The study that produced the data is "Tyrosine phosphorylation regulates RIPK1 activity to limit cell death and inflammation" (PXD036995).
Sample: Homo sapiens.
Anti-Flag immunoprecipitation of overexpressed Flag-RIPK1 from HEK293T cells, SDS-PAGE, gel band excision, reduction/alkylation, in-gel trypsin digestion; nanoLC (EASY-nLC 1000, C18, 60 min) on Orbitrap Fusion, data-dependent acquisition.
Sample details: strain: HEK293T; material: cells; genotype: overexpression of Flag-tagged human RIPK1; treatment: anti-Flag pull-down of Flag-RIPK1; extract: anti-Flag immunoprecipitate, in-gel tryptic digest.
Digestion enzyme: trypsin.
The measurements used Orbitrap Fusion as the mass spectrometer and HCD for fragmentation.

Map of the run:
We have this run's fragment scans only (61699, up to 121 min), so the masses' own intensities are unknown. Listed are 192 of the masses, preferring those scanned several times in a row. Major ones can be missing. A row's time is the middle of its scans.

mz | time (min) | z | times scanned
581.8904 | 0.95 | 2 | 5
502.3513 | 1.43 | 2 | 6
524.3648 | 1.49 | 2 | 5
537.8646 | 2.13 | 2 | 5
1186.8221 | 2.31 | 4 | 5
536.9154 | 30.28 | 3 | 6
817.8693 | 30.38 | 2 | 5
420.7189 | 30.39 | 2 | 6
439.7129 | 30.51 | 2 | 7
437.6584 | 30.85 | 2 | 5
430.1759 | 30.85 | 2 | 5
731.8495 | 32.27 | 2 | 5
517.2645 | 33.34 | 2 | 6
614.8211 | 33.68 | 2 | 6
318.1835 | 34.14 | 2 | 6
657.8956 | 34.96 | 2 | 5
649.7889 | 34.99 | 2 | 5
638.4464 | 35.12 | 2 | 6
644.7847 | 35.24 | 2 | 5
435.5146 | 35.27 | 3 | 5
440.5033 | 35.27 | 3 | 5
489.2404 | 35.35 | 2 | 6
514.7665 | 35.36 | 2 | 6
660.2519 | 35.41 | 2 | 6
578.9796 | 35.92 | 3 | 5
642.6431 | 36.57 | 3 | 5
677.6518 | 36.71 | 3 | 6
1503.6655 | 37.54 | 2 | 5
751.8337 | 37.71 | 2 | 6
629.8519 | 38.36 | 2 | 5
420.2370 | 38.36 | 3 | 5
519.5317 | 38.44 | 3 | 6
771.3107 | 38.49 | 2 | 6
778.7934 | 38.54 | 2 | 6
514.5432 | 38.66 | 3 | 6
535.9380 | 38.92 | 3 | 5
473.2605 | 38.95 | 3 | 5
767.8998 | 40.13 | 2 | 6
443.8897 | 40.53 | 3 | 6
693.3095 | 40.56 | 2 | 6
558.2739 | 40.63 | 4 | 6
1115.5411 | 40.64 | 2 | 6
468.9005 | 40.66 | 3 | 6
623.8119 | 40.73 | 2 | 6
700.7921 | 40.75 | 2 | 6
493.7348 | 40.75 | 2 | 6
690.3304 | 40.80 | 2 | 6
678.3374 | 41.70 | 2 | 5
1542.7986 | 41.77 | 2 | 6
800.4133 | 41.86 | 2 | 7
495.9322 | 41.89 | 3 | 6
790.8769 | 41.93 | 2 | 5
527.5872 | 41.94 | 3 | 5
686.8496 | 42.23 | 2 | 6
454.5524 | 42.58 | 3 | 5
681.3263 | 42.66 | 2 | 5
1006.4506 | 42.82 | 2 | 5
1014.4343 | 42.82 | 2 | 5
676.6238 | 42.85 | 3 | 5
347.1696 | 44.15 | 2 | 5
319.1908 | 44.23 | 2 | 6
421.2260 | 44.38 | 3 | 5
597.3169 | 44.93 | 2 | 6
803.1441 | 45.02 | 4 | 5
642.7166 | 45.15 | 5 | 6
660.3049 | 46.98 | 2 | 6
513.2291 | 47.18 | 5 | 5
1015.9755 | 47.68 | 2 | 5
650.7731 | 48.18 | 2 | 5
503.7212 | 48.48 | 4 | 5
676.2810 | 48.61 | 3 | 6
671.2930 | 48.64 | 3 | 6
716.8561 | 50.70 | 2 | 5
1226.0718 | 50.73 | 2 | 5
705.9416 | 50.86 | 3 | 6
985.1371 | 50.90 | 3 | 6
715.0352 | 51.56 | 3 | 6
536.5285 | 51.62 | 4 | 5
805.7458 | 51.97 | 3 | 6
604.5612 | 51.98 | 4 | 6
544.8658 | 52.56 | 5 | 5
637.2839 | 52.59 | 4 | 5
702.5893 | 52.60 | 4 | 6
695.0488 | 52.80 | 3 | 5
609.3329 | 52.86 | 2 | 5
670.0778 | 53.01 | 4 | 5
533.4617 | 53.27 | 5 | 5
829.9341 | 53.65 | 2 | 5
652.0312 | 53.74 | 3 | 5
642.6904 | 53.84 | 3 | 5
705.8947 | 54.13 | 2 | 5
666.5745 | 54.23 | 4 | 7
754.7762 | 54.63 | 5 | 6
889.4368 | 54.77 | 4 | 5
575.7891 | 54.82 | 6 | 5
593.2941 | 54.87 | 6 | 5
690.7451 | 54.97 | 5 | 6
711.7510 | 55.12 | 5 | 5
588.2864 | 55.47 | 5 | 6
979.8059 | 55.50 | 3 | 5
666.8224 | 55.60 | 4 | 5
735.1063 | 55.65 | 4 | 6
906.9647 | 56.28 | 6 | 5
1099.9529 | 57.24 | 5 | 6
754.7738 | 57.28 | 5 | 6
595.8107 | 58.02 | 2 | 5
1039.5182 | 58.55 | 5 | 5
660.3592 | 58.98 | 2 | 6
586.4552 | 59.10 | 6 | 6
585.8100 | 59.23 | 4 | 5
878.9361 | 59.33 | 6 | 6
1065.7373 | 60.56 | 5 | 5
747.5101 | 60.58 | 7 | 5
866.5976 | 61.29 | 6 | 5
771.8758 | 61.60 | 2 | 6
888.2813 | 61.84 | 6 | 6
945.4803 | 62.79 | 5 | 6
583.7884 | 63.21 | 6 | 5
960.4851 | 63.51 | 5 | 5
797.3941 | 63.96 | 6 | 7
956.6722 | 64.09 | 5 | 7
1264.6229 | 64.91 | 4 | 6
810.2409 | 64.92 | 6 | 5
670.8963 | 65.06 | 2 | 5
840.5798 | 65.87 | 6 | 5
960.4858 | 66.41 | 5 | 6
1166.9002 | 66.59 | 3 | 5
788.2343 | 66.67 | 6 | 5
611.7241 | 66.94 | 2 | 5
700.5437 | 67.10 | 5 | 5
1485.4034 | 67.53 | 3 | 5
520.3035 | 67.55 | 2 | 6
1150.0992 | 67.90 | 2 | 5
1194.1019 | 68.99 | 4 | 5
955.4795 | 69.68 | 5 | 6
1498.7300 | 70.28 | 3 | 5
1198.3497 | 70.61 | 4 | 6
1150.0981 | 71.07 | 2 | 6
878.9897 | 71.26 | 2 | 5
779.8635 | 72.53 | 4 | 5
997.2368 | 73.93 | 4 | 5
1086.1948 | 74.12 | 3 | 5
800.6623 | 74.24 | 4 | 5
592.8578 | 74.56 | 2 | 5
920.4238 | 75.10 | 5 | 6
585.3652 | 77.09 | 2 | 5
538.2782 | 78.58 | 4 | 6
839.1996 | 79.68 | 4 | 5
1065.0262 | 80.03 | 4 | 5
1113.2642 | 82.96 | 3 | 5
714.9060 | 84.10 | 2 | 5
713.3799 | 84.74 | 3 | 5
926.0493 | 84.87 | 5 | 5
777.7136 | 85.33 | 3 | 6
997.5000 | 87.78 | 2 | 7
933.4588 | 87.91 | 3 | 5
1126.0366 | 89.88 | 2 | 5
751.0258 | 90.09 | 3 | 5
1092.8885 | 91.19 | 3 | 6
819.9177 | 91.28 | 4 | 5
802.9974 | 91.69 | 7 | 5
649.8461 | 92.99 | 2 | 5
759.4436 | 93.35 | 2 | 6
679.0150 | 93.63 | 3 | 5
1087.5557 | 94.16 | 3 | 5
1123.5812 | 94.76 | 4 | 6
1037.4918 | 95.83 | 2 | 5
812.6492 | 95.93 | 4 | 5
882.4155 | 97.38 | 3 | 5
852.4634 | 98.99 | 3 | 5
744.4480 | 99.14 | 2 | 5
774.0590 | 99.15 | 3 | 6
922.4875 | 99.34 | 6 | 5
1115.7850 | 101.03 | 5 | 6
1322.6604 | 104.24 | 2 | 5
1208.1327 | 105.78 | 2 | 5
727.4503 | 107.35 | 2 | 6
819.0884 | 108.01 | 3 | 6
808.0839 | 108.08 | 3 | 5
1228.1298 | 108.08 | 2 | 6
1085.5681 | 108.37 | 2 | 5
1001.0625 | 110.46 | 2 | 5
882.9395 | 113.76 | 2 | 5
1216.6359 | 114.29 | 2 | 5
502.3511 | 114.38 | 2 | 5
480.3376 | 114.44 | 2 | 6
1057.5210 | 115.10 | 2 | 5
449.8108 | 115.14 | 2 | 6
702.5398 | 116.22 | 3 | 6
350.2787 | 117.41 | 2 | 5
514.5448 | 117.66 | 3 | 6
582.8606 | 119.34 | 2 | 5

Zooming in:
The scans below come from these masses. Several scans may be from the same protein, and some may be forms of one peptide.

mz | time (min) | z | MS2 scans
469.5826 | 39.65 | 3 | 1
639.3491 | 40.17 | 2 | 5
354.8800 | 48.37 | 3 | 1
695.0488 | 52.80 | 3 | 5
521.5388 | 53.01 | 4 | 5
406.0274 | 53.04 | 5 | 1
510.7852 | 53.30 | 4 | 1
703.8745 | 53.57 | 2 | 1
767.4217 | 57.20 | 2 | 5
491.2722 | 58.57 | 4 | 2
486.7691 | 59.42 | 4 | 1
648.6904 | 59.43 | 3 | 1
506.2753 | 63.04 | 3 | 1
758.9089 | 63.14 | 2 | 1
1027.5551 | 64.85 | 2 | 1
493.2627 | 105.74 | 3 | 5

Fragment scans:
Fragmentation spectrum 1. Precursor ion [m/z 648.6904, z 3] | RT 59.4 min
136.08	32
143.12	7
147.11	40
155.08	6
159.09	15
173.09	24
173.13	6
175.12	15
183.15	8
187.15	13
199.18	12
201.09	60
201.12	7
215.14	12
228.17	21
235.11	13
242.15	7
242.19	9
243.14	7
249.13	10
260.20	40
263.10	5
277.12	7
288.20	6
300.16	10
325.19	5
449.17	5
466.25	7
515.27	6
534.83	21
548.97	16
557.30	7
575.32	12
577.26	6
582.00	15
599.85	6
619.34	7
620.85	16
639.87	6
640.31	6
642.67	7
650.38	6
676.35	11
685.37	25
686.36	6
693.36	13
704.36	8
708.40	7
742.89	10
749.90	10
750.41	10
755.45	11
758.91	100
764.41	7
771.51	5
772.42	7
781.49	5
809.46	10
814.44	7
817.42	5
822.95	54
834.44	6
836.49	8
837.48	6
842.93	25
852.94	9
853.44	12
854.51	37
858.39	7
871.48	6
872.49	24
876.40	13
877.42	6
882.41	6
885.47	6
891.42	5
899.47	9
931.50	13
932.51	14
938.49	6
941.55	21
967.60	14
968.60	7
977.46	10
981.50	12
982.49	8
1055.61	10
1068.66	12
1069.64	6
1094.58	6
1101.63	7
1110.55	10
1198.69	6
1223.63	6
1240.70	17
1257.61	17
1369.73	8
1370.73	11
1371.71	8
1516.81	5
Explained peaks: 147.11 y1 | 260.20 y2 | 755.45 y6 | 854.51 y7 | 967.60 y8 | 534.83 y9++ | 1240.70 y11 | 620.85 y11++ | 1369.73 y12 | 685.37 y12++ | 1516.81 y13 | 758.91 y13++ | 822.95 y14++ | 548.97 y14+++ | 872.49 y15++ | 582.00 y15+++ | 201.09 b2 | 300.16 b3 | 575.32 b5 | 704.36 b6 | 876.40 b8 | 977.46 b9 | 842.93 b15++ | 899.47 b16++ | 242.19 y2-H2O | 749.90 y13-H2O++ | 814.44 y14-NH3++ | 686.36 b6-H2O | 173.09 a2 | 187.15 TL-CO internal | 215.14 TL internal | 228.17 VK internal | 243.14 IE internal | 249.13 FE-CO internal | 277.12 FE internal | 449.17 FEGD internal | 750.41 y13-H2O++ M+1 | 1370.73 y12 M+1
Leading candidate: AEVKFEGDTLVN(-nh3)RIELK - 0.70
Protein: Green fluorescent protein (GFP, P42212, Aequorea victoria), if the peptide is right

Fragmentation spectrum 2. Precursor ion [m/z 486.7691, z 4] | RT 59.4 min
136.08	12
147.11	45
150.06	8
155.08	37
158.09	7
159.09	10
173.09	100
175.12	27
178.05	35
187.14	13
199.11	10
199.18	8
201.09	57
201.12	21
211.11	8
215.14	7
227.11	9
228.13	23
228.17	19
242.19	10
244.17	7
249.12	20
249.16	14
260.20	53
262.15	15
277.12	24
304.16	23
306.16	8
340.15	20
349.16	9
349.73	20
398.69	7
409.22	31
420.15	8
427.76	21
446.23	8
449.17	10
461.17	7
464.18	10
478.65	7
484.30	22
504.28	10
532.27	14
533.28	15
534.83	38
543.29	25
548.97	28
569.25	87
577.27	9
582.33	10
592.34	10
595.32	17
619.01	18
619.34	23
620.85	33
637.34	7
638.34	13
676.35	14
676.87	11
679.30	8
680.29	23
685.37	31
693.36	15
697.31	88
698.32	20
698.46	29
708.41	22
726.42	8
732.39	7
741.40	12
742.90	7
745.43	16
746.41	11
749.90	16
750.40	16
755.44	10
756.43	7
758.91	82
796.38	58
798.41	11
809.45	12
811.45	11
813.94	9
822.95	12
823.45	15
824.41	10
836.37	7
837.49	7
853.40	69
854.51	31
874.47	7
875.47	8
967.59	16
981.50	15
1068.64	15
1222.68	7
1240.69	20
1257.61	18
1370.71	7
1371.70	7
Explained peaks: 147.11 y1 | 260.20 y2 | 755.44 y6 | 854.51 y7 | 427.76 y7++ | 967.59 y8 | 484.30 y8++ | 1068.64 y9 | 534.83 y9++ | 592.34 y10++ | 1240.69 y11 | 620.85 y11++ | 685.37 y12++ | 758.91 y13++ | 822.95 y14++ | 548.97 y14+++ | 201.09 b2 | 242.19 y2-H2O | 837.49 y7-NH3 | 1222.68 y11-H2O | 676.87 y12-NH3++ | 749.90 y13-H2O++ | 750.40 y13-NH3++ | 813.94 y14-H2O++ | 173.09 a2 | 504.28 EVKF internal | 823.45 y14++ M+1
Leading candidate: AEVKFEGDTLVN(-nh3)RIELK - 0.70
Protein: Green fluorescent protein (GFP, P42212, Aequorea victoria), if the peptide is right

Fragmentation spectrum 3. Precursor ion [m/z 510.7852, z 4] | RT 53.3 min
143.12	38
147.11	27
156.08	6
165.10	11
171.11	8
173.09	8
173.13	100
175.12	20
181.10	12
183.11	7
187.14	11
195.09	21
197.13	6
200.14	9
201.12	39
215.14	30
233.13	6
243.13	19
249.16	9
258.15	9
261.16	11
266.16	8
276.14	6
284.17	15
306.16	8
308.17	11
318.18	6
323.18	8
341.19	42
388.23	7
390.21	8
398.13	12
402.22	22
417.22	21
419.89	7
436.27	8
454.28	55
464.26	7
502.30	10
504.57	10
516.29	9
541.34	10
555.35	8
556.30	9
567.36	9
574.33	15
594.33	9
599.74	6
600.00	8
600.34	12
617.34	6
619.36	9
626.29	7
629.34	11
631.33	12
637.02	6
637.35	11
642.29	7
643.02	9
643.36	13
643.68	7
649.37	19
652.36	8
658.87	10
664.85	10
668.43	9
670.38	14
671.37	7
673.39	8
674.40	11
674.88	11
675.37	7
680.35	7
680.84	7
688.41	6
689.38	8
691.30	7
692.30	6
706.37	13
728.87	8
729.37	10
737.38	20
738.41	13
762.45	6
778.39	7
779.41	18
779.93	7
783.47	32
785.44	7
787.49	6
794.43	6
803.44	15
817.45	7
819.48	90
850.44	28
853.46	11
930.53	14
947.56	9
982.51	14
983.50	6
Explained peaks: 147.11 y1 | 284.17 y2 | 341.19 y3 | 454.28 y4 | 567.36 y5 | 853.46 y8 | 982.51 y9 | 629.34 y11++ | 419.89 y11+++ | 600.00 y16+++ | 643.02 y17+++ | 243.13 b2 | 555.35 b5 | 668.43 b6 | 783.47 b7 | 930.53 b8 | 594.33 b10++ | 737.38 b13++ | 266.16 y2-H2O | 323.18 y3-H2O | 436.27 y4-H2O | 728.87 b13-NH3++ | 215.14 a2 | 308.17 LGH internal
Leading candidate: IELK(me)GIDFKEDGNILGHK - 0.75; or IELKGID(me)FKEDGNILGHK - 0.10
Localization is not certain.
Protein: Green fluorescent protein (GFP, P42212, Aequorea victoria)

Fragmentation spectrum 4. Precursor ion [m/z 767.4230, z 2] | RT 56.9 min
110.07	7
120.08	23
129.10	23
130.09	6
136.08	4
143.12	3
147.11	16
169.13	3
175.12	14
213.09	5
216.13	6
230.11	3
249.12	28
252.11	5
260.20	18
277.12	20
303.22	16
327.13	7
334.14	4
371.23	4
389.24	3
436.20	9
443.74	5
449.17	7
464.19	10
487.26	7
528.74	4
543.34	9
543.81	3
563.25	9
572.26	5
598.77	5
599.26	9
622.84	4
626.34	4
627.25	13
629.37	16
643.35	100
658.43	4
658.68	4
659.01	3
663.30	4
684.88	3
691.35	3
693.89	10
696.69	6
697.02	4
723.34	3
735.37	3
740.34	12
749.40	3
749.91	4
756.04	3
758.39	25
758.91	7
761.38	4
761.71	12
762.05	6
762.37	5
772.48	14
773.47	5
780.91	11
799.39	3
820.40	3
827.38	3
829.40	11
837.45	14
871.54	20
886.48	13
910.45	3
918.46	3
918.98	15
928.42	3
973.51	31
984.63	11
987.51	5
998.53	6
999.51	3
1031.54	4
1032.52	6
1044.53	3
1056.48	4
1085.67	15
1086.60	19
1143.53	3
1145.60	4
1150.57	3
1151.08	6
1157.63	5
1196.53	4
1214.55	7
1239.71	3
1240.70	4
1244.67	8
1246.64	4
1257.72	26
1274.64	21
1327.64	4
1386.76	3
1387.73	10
Explained peaks: 147.11 y1 | 260.20 y2 | 389.24 y3 | 658.43 y5 | 772.48 y6 | 871.54 y7 | 984.63 y8 | 1085.67 y9 | 543.34 y9++ | 1257.72 y11 | 629.37 y11++ | 1386.76 y12 | 693.89 y12++ | 277.12 b2 | 334.14 b3 | 449.17 b4 | 663.30 b6 | 762.37 b7 | 1032.52 b9 | 1145.60 b10 | 1274.64 b11 | 1387.73 b12 | 129.10 y1-H2O | 130.09 y1-NH3 | 371.23 y3-H2O | 1239.71 y11-H2O | 1240.70 y11-NH3 | 684.88 y12-H2O++ | 249.12 a2 | 1246.64 a11 | 758.91 p-NH3++ | 120.08 immonium F
Leading candidate: FEGDTLVNRIELK - 0.99
Protein: Green fluorescent protein (GFP, P42212, Aequorea victoria)

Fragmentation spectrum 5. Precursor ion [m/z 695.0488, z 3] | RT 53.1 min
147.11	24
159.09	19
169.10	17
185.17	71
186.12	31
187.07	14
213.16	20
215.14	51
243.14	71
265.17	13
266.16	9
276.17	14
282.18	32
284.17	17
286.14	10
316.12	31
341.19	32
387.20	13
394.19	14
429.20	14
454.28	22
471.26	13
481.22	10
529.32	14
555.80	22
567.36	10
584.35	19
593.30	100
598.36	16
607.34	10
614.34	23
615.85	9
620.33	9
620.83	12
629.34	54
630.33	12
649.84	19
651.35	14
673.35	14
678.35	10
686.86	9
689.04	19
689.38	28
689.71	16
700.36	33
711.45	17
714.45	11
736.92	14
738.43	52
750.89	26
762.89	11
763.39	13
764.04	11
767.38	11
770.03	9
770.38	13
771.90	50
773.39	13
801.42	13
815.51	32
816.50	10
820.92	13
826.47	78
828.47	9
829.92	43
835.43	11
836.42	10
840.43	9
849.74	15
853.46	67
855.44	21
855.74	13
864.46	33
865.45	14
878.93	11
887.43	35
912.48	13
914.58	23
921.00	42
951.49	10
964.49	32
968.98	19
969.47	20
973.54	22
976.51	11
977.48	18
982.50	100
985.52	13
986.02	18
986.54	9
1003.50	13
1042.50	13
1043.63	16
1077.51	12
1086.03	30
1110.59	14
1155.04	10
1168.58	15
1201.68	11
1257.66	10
Explained peaks: 147.11 y1 | 284.17 y2 | 341.19 y3 | 454.28 y4 | 567.36 y5 | 738.43 y7 | 853.46 y8 | 982.50 y9 | 1110.59 y10 | 555.80 y10++ | 1257.66 y11 | 629.34 y11++ | 686.86 y12++ | 771.90 y14++ | 864.46 y15++ | 921.00 y16++ | 985.52 y17++ | 243.14 b2 | 598.36 b5 | 711.45 b6 | 826.47 b7 | 973.54 b8 | 615.85 b10++ | 673.35 b11++ | 266.16 y2-H2O | 964.49 y9-H2O | 620.33 y11-H2O++ | 620.83 y11-NH3++ | 762.89 y14-H2O++ | 763.39 y14-NH3++ | 912.48 y16-NH3++ | 976.51 y17-H2O++ | 215.14 a2 | 689.04 p-H2O+++ | 689.38 p-NH3+++ | 276.17 FK internal | 286.14 GID internal | 471.26 K(cam)GID internal | 986.02 y17++ M+1
Leading candidate: IELK(cam)GIDFKEDGNILGHK - 0.90
Protein: Green fluorescent protein (GFP, P42212, Aequorea victoria)

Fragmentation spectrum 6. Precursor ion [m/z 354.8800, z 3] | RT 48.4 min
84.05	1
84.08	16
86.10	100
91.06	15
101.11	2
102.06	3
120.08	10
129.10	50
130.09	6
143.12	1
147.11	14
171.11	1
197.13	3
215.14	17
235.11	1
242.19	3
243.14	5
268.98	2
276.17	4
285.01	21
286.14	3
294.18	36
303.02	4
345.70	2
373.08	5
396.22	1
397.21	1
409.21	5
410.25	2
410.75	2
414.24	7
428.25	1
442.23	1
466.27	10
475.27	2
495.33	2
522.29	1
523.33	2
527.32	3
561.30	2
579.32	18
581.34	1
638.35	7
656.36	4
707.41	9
Relative to scan 5, the neutral mass is about 1020.51 Da lighter. Shared peaks include scan 5's b2 and y1. Moved by the same mass, divided by the ion's charge: scan 5's y16++ to 410.75 (y7++ here), y17++ to 475.27 (y8++ here).
Explained peaks: 147.11 y1 | 294.18 y2 | 409.21 y3 | 522.29 y4 | 579.32 y5 | 707.41 y6 | 410.75 y7++ | 475.27 y8++ | 243.14 b2 | 129.10 y1-H2O | 130.09 y1-NH3 | 276.17 y2-H2O | 561.30 y5-H2O | 345.70 y6-NH3++ | 466.27 y8-H2O++ | 523.33 b5-H2O | 215.14 a2 | 143.12 GI-CO internal | 171.11 GI internal | 242.19 LK internal | 286.14 GID internal | 414.24 KGID internal | 428.25 ELKG internal | 84.05 immonium E-H2O | 84.08 immonium K-NH3 | 86.10 immonium L/I | 101.11 immonium K | 102.06 immonium E | 120.08 immonium F
Leading candidate: IELKGIDFK - 0.99
Protein: Green fluorescent protein (GFP, P42212, Aequorea victoria)

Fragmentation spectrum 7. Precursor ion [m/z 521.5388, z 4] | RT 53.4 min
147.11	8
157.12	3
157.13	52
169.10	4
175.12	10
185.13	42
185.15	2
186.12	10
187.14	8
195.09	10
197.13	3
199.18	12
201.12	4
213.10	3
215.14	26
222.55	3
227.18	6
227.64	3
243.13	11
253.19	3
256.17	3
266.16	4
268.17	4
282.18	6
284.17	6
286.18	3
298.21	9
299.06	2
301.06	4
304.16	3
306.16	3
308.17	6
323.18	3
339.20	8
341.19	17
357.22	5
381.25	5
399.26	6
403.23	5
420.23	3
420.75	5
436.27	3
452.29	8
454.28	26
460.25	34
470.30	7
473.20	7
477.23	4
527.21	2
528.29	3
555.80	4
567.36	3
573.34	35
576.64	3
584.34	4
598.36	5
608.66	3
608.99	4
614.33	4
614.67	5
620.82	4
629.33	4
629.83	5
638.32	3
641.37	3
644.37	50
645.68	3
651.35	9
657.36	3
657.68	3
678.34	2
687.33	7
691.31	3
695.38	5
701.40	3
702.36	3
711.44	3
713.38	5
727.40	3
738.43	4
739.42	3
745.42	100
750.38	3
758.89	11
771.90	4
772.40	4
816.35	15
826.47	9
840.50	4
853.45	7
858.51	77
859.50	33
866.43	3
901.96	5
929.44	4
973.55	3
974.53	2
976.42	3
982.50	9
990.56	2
Explained peaks: none
Leading candidate: no confident match

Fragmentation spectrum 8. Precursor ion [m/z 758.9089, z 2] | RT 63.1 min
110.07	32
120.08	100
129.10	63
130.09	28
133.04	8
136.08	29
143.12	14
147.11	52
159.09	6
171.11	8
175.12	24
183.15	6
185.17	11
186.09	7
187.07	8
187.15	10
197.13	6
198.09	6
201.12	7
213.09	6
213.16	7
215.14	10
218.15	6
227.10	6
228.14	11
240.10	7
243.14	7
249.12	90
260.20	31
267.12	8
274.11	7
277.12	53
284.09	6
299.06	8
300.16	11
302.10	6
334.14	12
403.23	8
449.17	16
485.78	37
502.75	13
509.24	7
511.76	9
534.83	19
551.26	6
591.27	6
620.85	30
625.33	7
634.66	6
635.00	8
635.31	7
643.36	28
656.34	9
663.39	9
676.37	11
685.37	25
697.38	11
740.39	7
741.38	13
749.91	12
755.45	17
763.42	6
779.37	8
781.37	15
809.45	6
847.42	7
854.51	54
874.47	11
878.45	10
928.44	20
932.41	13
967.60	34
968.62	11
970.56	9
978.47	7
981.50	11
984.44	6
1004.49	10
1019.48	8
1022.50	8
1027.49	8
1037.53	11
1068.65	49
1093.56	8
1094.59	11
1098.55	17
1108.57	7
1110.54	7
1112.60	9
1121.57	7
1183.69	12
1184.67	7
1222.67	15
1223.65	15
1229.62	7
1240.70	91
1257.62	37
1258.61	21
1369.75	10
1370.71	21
Relative to scan 4, the neutral mass is about 17.03 Da lighter. Recurring here: that scan's b2, b3, b4, y1 and y2. Shifted by that mass: that scan's b11 to 1257.62, b12 to 1370.71, y6 to 755.45, y7 to 854.51, y8 to 967.60.
Explained peaks: 147.11 y1 | 260.20 y2 | 755.45 y6 | 854.51 y7 | 967.60 y8 | 1068.65 y9 | 534.83 y9++ | 1183.69 y10 | 1240.70 y11 | 620.85 y11++ | 1369.75 y12 | 685.37 y12++ | 277.12 b2 | 334.14 b3 | 449.17 b4 | 1257.62 b11 | 1370.71 b12 | 129.10 y1-H2O | 130.09 y1-NH3 | 676.37 y12-H2O++ | 249.12 a2 | 1229.62 a11 | 749.91 p-H2O++ | 185.17 LV-CO internal | 187.07 EG internal | 187.15 TL-CO internal | 197.13 TL-H2O internal | 213.16 LV internal | 215.14 TL internal | 243.14 IE internal | 274.11 GDT internal | 284.09 EGD-H2O internal | 302.10 EGD internal | 120.08 immonium F
Leading candidate: FEGDTLVN(-nh3)RIELK - 0.70
Protein: Green fluorescent protein (GFP, P42212, Aequorea victoria), if the peptide is right

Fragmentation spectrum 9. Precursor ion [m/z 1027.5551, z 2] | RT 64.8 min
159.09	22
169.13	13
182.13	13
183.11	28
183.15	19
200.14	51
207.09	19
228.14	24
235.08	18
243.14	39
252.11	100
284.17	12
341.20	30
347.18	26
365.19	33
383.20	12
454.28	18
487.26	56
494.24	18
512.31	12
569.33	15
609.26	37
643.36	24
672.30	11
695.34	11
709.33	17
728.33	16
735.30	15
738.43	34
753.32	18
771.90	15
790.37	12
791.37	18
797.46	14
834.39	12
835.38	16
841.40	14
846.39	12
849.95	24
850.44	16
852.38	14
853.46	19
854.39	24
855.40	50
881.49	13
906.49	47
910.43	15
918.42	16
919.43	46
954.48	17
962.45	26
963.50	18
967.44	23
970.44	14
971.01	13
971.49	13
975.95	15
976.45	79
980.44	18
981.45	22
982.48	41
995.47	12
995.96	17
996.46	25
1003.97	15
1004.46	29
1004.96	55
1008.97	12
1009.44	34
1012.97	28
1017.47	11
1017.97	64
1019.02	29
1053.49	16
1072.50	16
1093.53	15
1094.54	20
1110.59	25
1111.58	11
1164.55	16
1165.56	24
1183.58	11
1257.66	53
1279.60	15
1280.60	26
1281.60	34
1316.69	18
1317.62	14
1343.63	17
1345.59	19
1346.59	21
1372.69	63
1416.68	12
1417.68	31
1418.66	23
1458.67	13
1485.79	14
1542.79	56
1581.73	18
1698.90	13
Compared with scan 5, the neutral mass is about 29.03 Da lighter. Recurring here: that scan's y3, y4, y7, y8, y9, y10, y11 and y14++. Moved by the same mass, divided by the ion's charge: that scan's b5 to 569.33, b7 to 797.46, y15++ to 849.95, y16++ to 906.49, y17++ to 971.01.
Explained peaks: 284.17 y2 | 341.20 y3 | 454.28 y4 | 738.43 y7 | 853.46 y8 | 982.48 y9 | 1110.59 y10 | 1257.66 y11 | 1372.69 y12 | 1485.79 y13 | 1542.79 y14 | 771.90 y14++ | 1698.90 y15 | 849.95 y15++ | 906.49 y16++ | 971.01 y17++ | 243.14 b2 | 512.31 b4 | 569.33 b5 | 797.46 b7 | 1316.69 b11 | 954.48 b17++ | 1019.02 p-NH3++
Leading candidate: IELK(fo)GIDFKEDGNILGHK - 0.90
Protein: Green fluorescent protein (GFP, P42212, Aequorea victoria)

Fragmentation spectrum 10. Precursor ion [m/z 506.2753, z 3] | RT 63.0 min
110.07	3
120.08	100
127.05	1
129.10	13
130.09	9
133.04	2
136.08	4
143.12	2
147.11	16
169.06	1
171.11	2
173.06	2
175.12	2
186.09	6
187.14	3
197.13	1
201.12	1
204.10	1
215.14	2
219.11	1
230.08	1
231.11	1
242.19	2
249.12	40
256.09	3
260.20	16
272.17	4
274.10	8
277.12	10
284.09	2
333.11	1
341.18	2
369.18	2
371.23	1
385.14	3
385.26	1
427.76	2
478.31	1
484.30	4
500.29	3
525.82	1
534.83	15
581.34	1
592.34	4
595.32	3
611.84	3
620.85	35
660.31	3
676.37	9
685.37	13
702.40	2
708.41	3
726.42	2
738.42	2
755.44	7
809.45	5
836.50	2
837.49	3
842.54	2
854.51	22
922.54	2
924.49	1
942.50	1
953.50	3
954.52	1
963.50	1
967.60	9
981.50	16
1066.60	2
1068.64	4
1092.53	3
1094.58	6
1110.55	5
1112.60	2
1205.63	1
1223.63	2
Against scan 4, this peptide measures about 17.03 Da lighter. The peaks in common include scan 4's b2, y1 and y2. Moved by the same mass, divided by the ion's charge: scan 4's y6 to 755.44, y7 to 854.51, y8 to 967.60, y9 to 1068.64, y9++ to 534.83.
Explained peaks: 147.11 y1 | 260.20 y2 | 755.44 y6 | 854.51 y7 | 427.76 y7++ | 967.60 y8 | 484.30 y8++ | 1068.64 y9 | 534.83 y9++ | 592.34 y10++ | 620.85 y11++ | 685.37 y12++ | 277.12 b2 | 129.10 y1-H2O | 130.09 y1-NH3 | 242.19 y2-H2O | 371.23 y3-H2O | 738.42 y6-NH3 | 836.50 y7-H2O | 837.49 y7-NH3 | 525.82 y9-H2O++ | 611.84 y11-H2O++ | 676.37 y12-H2O++ | 249.12 a2 | 173.06 GD internal | 187.14 TL-CO internal | 197.13 TL-H2O internal | 215.14 TL internal | 256.09 GDT-H2O internal | 274.10 GDT internal | 120.08 immonium F
Leading candidate: FEGDTLVN(-nh3)RIELK - 0.70
Protein: Green fluorescent protein (GFP, P42212, Aequorea victoria), if the peptide is right

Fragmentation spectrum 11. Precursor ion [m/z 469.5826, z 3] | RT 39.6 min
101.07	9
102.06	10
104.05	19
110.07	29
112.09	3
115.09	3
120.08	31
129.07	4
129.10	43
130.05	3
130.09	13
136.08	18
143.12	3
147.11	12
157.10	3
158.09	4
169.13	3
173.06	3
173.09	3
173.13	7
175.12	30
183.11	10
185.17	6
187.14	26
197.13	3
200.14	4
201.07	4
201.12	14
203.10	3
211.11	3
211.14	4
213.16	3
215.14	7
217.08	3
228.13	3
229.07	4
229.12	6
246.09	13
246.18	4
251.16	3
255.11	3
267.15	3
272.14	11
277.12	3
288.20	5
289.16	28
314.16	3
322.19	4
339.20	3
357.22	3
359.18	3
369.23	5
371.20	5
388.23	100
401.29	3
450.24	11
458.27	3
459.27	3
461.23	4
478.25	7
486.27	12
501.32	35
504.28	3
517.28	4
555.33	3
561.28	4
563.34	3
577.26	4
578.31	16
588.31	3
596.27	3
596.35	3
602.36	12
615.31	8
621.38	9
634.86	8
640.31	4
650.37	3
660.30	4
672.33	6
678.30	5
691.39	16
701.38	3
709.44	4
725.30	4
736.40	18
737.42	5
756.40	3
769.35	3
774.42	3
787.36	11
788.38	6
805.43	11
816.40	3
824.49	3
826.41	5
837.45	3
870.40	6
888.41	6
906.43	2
Explained peaks: 175.12 y1 | 289.16 y2 | 388.23 y3 | 501.32 y4 | 251.16 y4++ | 602.36 y5 | 774.42 y7 | 229.12 b2 | 357.22 b3 | 504.28 b4 | 906.43 b8 | 158.09 y1-NH3 | 272.14 y2-NH3 | 371.20 y3-NH3 | 756.40 y7-H2O | 211.11 b2-H2O | 339.20 b3-H2O | 486.27 b4-H2O | 615.31 b5-H2O | 672.33 b6-H2O | 787.36 b7-H2O | 888.41 b8-H2O | 102.06 a1 | 201.12 a2 | 173.06 GD internal | 185.17 LV-CO internal | 187.14 TL-CO internal | 197.13 TL-H2O internal | 213.16 LV internal | 215.14 TL internal | 217.08 DT internal | 277.12 FE internal | 112.09 immonium R-NH3 | 120.08 immonium F
Leading candidate: EVKFEGDTLVNR - 0.99
Protein: Green fluorescent protein (GFP, P42212, Aequorea victoria)

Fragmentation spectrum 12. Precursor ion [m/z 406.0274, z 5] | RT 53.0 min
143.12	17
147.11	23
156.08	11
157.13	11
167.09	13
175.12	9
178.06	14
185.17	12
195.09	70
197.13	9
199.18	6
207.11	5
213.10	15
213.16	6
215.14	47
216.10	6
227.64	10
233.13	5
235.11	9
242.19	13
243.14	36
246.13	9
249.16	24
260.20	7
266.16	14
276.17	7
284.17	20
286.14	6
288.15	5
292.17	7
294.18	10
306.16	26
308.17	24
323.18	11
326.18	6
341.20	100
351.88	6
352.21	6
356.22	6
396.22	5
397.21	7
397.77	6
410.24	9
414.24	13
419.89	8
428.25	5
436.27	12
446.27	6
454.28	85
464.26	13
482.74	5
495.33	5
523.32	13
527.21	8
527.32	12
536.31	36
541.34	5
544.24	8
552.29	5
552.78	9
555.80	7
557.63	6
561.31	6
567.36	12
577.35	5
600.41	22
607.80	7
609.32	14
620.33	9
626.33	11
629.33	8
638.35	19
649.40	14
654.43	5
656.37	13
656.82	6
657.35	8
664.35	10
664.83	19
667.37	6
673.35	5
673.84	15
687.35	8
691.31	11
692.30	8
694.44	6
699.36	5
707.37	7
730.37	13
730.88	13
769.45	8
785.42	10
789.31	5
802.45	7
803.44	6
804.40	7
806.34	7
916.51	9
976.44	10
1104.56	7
Compared with scan 5, this peptide measures about 57.02 Da lighter. Recurring here: scan 5's b2, y1, y2, y3, y4, y5, y10++ and y11++. Moved by the same mass: scan 5's b5 to 541.34, b6 to 654.43, b7 to 769.45, b8 to 916.51.
Explained peaks: 147.11 y1 | 284.17 y2 | 341.20 y3 | 454.28 y4 | 227.64 y4++ | 567.36 y5 | 555.80 y10++ | 629.33 y11++ | 419.89 y11+++ | 557.63 y15+++ | 638.35 y17+++ | 243.14 b2 | 356.22 b3 | 541.34 b5 | 654.43 b6 | 769.45 b7 | 916.51 b8 | 673.35 b12++ | 730.37 b13++ | 266.16 y2-H2O | 323.18 y3-H2O | 436.27 y4-H2O | 482.74 y9-H2O++ | 620.33 y11-H2O++ | 523.32 b5-H2O | 664.35 b12-H2O++ | 215.14 a2 | 286.14 GID internal | 308.17 LGH internal | 414.24 KGID internal | 428.25 ELKG internal | 730.88 b13++ M+1
Leading candidate: IELKGIDFKEDGNILGHK - 0.99
Protein: Green fluorescent protein (GFP, P42212, Aequorea victoria)

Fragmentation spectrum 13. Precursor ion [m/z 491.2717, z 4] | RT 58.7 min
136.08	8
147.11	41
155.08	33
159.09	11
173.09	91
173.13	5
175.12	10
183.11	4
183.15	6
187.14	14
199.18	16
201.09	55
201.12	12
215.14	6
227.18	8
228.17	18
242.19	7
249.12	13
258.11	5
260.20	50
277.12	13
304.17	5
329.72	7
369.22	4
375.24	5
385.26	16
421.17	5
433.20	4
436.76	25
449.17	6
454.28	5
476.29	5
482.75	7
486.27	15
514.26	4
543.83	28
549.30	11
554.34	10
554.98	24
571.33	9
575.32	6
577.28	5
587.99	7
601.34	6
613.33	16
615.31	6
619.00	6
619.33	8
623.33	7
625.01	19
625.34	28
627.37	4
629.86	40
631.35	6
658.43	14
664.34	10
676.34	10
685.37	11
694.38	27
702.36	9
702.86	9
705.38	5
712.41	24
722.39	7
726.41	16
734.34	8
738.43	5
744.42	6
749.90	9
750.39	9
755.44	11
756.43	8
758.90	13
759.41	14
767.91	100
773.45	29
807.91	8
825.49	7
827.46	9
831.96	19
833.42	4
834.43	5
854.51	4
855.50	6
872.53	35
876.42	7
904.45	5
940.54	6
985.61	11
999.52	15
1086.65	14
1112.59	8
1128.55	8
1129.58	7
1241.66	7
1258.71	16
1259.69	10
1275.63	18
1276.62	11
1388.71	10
Compared with scan 4, the neutral mass is about 428.23 Da heavier. Shared peaks include that scan's y1, y2 and y5.
Explained peaks: 147.11 y1 | 260.20 y2 | 658.43 y5 | 329.72 y5++ | 773.45 y6 | 872.53 y7 | 436.76 y7++ | 985.61 y8 | 1086.65 y9 | 543.83 y9++ | 601.34 y10++ | 1258.71 y11 | 629.86 y11++ | 694.38 y12++ | 767.91 y13++ | 831.96 y14++ | 554.98 y14+++ | 587.99 y15+++ | 201.09 b2 | 575.32 b5 | 876.42 b8 | 242.19 y2-H2O | 755.44 y6-H2O | 756.43 y6-NH3 | 854.51 y7-H2O | 855.50 y7-NH3 | 685.37 y12-H2O++ | 758.90 y13-H2O++ | 173.09 a2 | 187.14 TL-CO internal | 215.14 TL internal | 228.17 VK internal | 249.12 FE-CO internal | 277.12 FE internal | 375.24 VKF internal | 449.17 FEGD internal | 514.26 N(deam)RIE internal | 759.41 y13-H2O++ M+1
Leading candidate: AEVKFEGDTLVN(deam)RIELK - 0.99
Protein: Green fluorescent protein (GFP, P42212, Aequorea victoria)

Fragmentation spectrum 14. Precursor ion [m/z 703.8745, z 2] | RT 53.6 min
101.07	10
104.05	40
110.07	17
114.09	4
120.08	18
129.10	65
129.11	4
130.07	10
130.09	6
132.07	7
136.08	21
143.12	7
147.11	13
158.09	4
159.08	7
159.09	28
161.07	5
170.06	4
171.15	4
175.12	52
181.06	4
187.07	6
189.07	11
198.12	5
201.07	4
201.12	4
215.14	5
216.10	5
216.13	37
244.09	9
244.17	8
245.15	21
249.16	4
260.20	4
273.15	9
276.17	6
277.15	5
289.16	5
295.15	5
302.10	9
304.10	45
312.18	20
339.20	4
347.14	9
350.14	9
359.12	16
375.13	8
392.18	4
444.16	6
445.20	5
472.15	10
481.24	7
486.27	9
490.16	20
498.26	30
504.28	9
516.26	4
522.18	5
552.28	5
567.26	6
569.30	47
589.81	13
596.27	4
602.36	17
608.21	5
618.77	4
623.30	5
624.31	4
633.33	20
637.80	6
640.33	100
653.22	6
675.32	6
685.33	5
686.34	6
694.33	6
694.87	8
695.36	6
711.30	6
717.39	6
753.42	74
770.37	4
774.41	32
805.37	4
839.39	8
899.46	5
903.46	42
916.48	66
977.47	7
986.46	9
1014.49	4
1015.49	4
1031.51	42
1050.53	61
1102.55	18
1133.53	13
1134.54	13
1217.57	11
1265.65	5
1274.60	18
The same neutral mass as scan 11, at another charge, but 14 min later. The peaks in common include that scan's b4, y1, y2, y5 and y7.
Explained peaks: 175.12 y1 | 289.16 y2 | 602.36 y5 | 717.39 y6 | 774.41 y7 | 903.46 y8 | 1050.53 y9 | 589.81 y10++ | 504.28 b4 | 633.33 b5 | 805.37 b7 | 158.09 y1-NH3 | 339.20 b3-H2O | 486.27 b4-H2O | 201.12 a2 | 694.87 p-H2O++ | 695.36 p-NH3++ | 302.10 EGD internal | 120.08 immonium F | 129.11 immonium R
Leading candidate: EVKFEGDTLVNR - 0.99
Protein: Green fluorescent protein (GFP, P42212, Aequorea victoria)

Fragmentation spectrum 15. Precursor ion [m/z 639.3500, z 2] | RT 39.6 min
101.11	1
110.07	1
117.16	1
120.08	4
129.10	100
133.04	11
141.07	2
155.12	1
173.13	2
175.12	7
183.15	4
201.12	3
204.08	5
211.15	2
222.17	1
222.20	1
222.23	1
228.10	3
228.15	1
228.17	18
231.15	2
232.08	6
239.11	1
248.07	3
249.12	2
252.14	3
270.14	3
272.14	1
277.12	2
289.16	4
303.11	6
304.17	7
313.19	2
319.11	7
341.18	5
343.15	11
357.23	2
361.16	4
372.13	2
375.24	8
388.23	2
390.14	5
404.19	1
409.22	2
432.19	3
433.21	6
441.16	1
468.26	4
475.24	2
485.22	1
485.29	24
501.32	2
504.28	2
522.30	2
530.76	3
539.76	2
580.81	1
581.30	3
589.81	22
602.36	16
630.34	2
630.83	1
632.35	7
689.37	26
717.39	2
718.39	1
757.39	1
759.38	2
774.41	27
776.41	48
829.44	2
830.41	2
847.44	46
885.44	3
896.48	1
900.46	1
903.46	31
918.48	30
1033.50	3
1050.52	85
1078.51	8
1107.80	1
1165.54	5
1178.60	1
Relative to scan 11, this peptide measures about 129.04 Da lighter. Shared peaks include scan 11's y1, y2, y3, y4, y5 and y7. Shifted by that mass: scan 11's b3 to 228.17 (b2 here), b4 to 375.24 (b3 here).
Explained peaks: 175.12 y1 | 289.16 y2 | 388.23 y3 | 501.32 y4 | 602.36 y5 | 717.39 y6 | 774.41 y7 | 903.46 y8 | 1050.52 y9 | 589.81 y10++ | 228.17 b2 | 375.24 b3 | 504.28 b4 | 272.14 y2-NH3 | 885.44 y8-H2O | 1033.50 y9-NH3 | 580.81 y10-H2O++ | 581.30 y10-NH3++ | 211.15 b2-NH3 | 357.23 b3-H2O | 630.34 p-H2O++ | 101.11 immonium K | 120.08 immonium F
Leading candidate: VKFEGDTLVNR - 0.99
Protein: Green fluorescent protein (GFP, P42212, Aequorea victoria)

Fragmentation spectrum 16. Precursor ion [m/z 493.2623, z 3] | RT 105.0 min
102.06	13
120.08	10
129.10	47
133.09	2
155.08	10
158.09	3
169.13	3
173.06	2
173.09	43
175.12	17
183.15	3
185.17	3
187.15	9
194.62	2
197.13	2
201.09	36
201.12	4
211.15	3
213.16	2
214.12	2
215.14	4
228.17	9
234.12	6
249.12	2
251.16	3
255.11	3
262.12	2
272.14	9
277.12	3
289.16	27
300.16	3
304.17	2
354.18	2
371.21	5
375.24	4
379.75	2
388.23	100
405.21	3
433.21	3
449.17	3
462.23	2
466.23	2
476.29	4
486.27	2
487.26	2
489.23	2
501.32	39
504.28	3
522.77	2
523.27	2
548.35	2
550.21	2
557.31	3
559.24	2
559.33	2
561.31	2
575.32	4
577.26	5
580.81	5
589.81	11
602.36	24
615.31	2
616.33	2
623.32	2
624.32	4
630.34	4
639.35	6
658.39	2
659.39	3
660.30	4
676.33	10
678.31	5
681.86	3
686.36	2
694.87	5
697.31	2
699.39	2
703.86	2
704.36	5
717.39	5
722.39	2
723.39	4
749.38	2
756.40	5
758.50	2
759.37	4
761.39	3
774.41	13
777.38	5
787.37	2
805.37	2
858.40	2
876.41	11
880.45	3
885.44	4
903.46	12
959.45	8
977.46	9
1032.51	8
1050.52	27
Against scan 14, this peptide measures about 71.03 Da heavier. Recurring here: scan 14's y1, y2, y5, y6, y7, y8, y9 and y10++. Shifted by that mass: that scan's b4 to 575.32 (b5 here), b5 to 704.36 (b6 here), b7 to 876.41 (b8 here).
Explained peaks: 175.12 y1 | 289.16 y2 | 388.23 y3 | 194.62 y3++ | 501.32 y4 | 251.16 y4++ | 602.36 y5 | 717.39 y6 | 774.41 y7 | 903.46 y8 | 1050.52 y9 | 589.81 y10++ | 639.35 y11++ | 703.86 y12++ | 201.09 b2 | 300.16 b3 | 575.32 b5 | 704.36 b6 | 761.39 b7 | 876.41 b8 | 977.46 b9 | 489.23 b9++ | 158.09 y1-NH3 | 272.14 y2-NH3 | 371.21 y3-NH3 | 699.39 y6-H2O | 756.40 y7-H2O | 885.44 y8-H2O | 1032.51 y9-H2O | 580.81 y10-H2O++ | 630.34 y11-H2O++ | 694.87 y12-H2O++ | 557.31 b5-H2O | 686.36 b6-H2O | 858.40 b8-H2O | 959.45 b9-H2O | 173.09 a2 | 487.26 p-H2O+++ | 173.06 GD internal | 185.17 LV-CO internal | 187.15 TL-CO internal | 197.13 TL-H2O internal | 213.16 LV internal | 214.12 VN internal | 215.14 TL internal | 228.17 VK internal | 249.12 FE-CO internal | 277.12 FE internal | 375.24 VKF internal | 405.21 KFE internal | 449.17 FEGD internal | 462.23 KFEG internal | 504.28 EVKF internal | 102.06 immonium E | 120.08 immonium F
Leading candidate: AEVKFEGDTLVNR - 0.99
Protein: Green fluorescent protein (GFP, P42212, Aequorea victoria)

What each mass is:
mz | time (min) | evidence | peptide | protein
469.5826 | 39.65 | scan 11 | EVKFEGDTLVNR | GFP
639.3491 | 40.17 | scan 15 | VKFEGDTLVNR | GFP
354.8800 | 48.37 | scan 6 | IELKGIDFK | GFP
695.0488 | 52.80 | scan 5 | IELK(cam)GIDFKEDGNILGHK | GFP
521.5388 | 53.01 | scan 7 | unassigned | -
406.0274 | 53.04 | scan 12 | IELKGIDFKEDGNILGHK | GFP
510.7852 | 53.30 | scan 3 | IELK(me)GIDFKEDGNILGHK (site uncertain) | GFP
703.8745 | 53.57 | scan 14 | EVKFEGDTLVNR | GFP
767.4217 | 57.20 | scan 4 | FEGDTLVNRIELK | GFP
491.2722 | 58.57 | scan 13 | AEVKFEGDTLVN(deam)RIELK | GFP
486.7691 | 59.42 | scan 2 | AEVKFEGDTLVN(-nh3)RIELK (uncertain) | GFP, if the peptide is right
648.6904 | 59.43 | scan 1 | AEVKFEGDTLVN(-nh3)RIELK (uncertain) | GFP, if the peptide is right
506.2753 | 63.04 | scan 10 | FEGDTLVN(-nh3)RIELK (uncertain) | GFP, if the peptide is right
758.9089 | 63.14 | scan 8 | FEGDTLVN(-nh3)RIELK (uncertain) | GFP, if the peptide is right
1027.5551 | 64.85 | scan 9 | IELK(fo)GIDFKEDGNILGHK | GFP
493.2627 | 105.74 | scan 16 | AEVKFEGDTLVNR | GFP

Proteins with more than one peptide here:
- Scans 3, 4, 5, 6, 9, 11, 12, 13, 14, 15 and 16: 7 peptides of Green fluorescent protein (GFP, P42212, Aequorea victoria). These scans cover residues 110-140 of its 238 residues. Scans 1, 2, 8 and 10 may belong here too.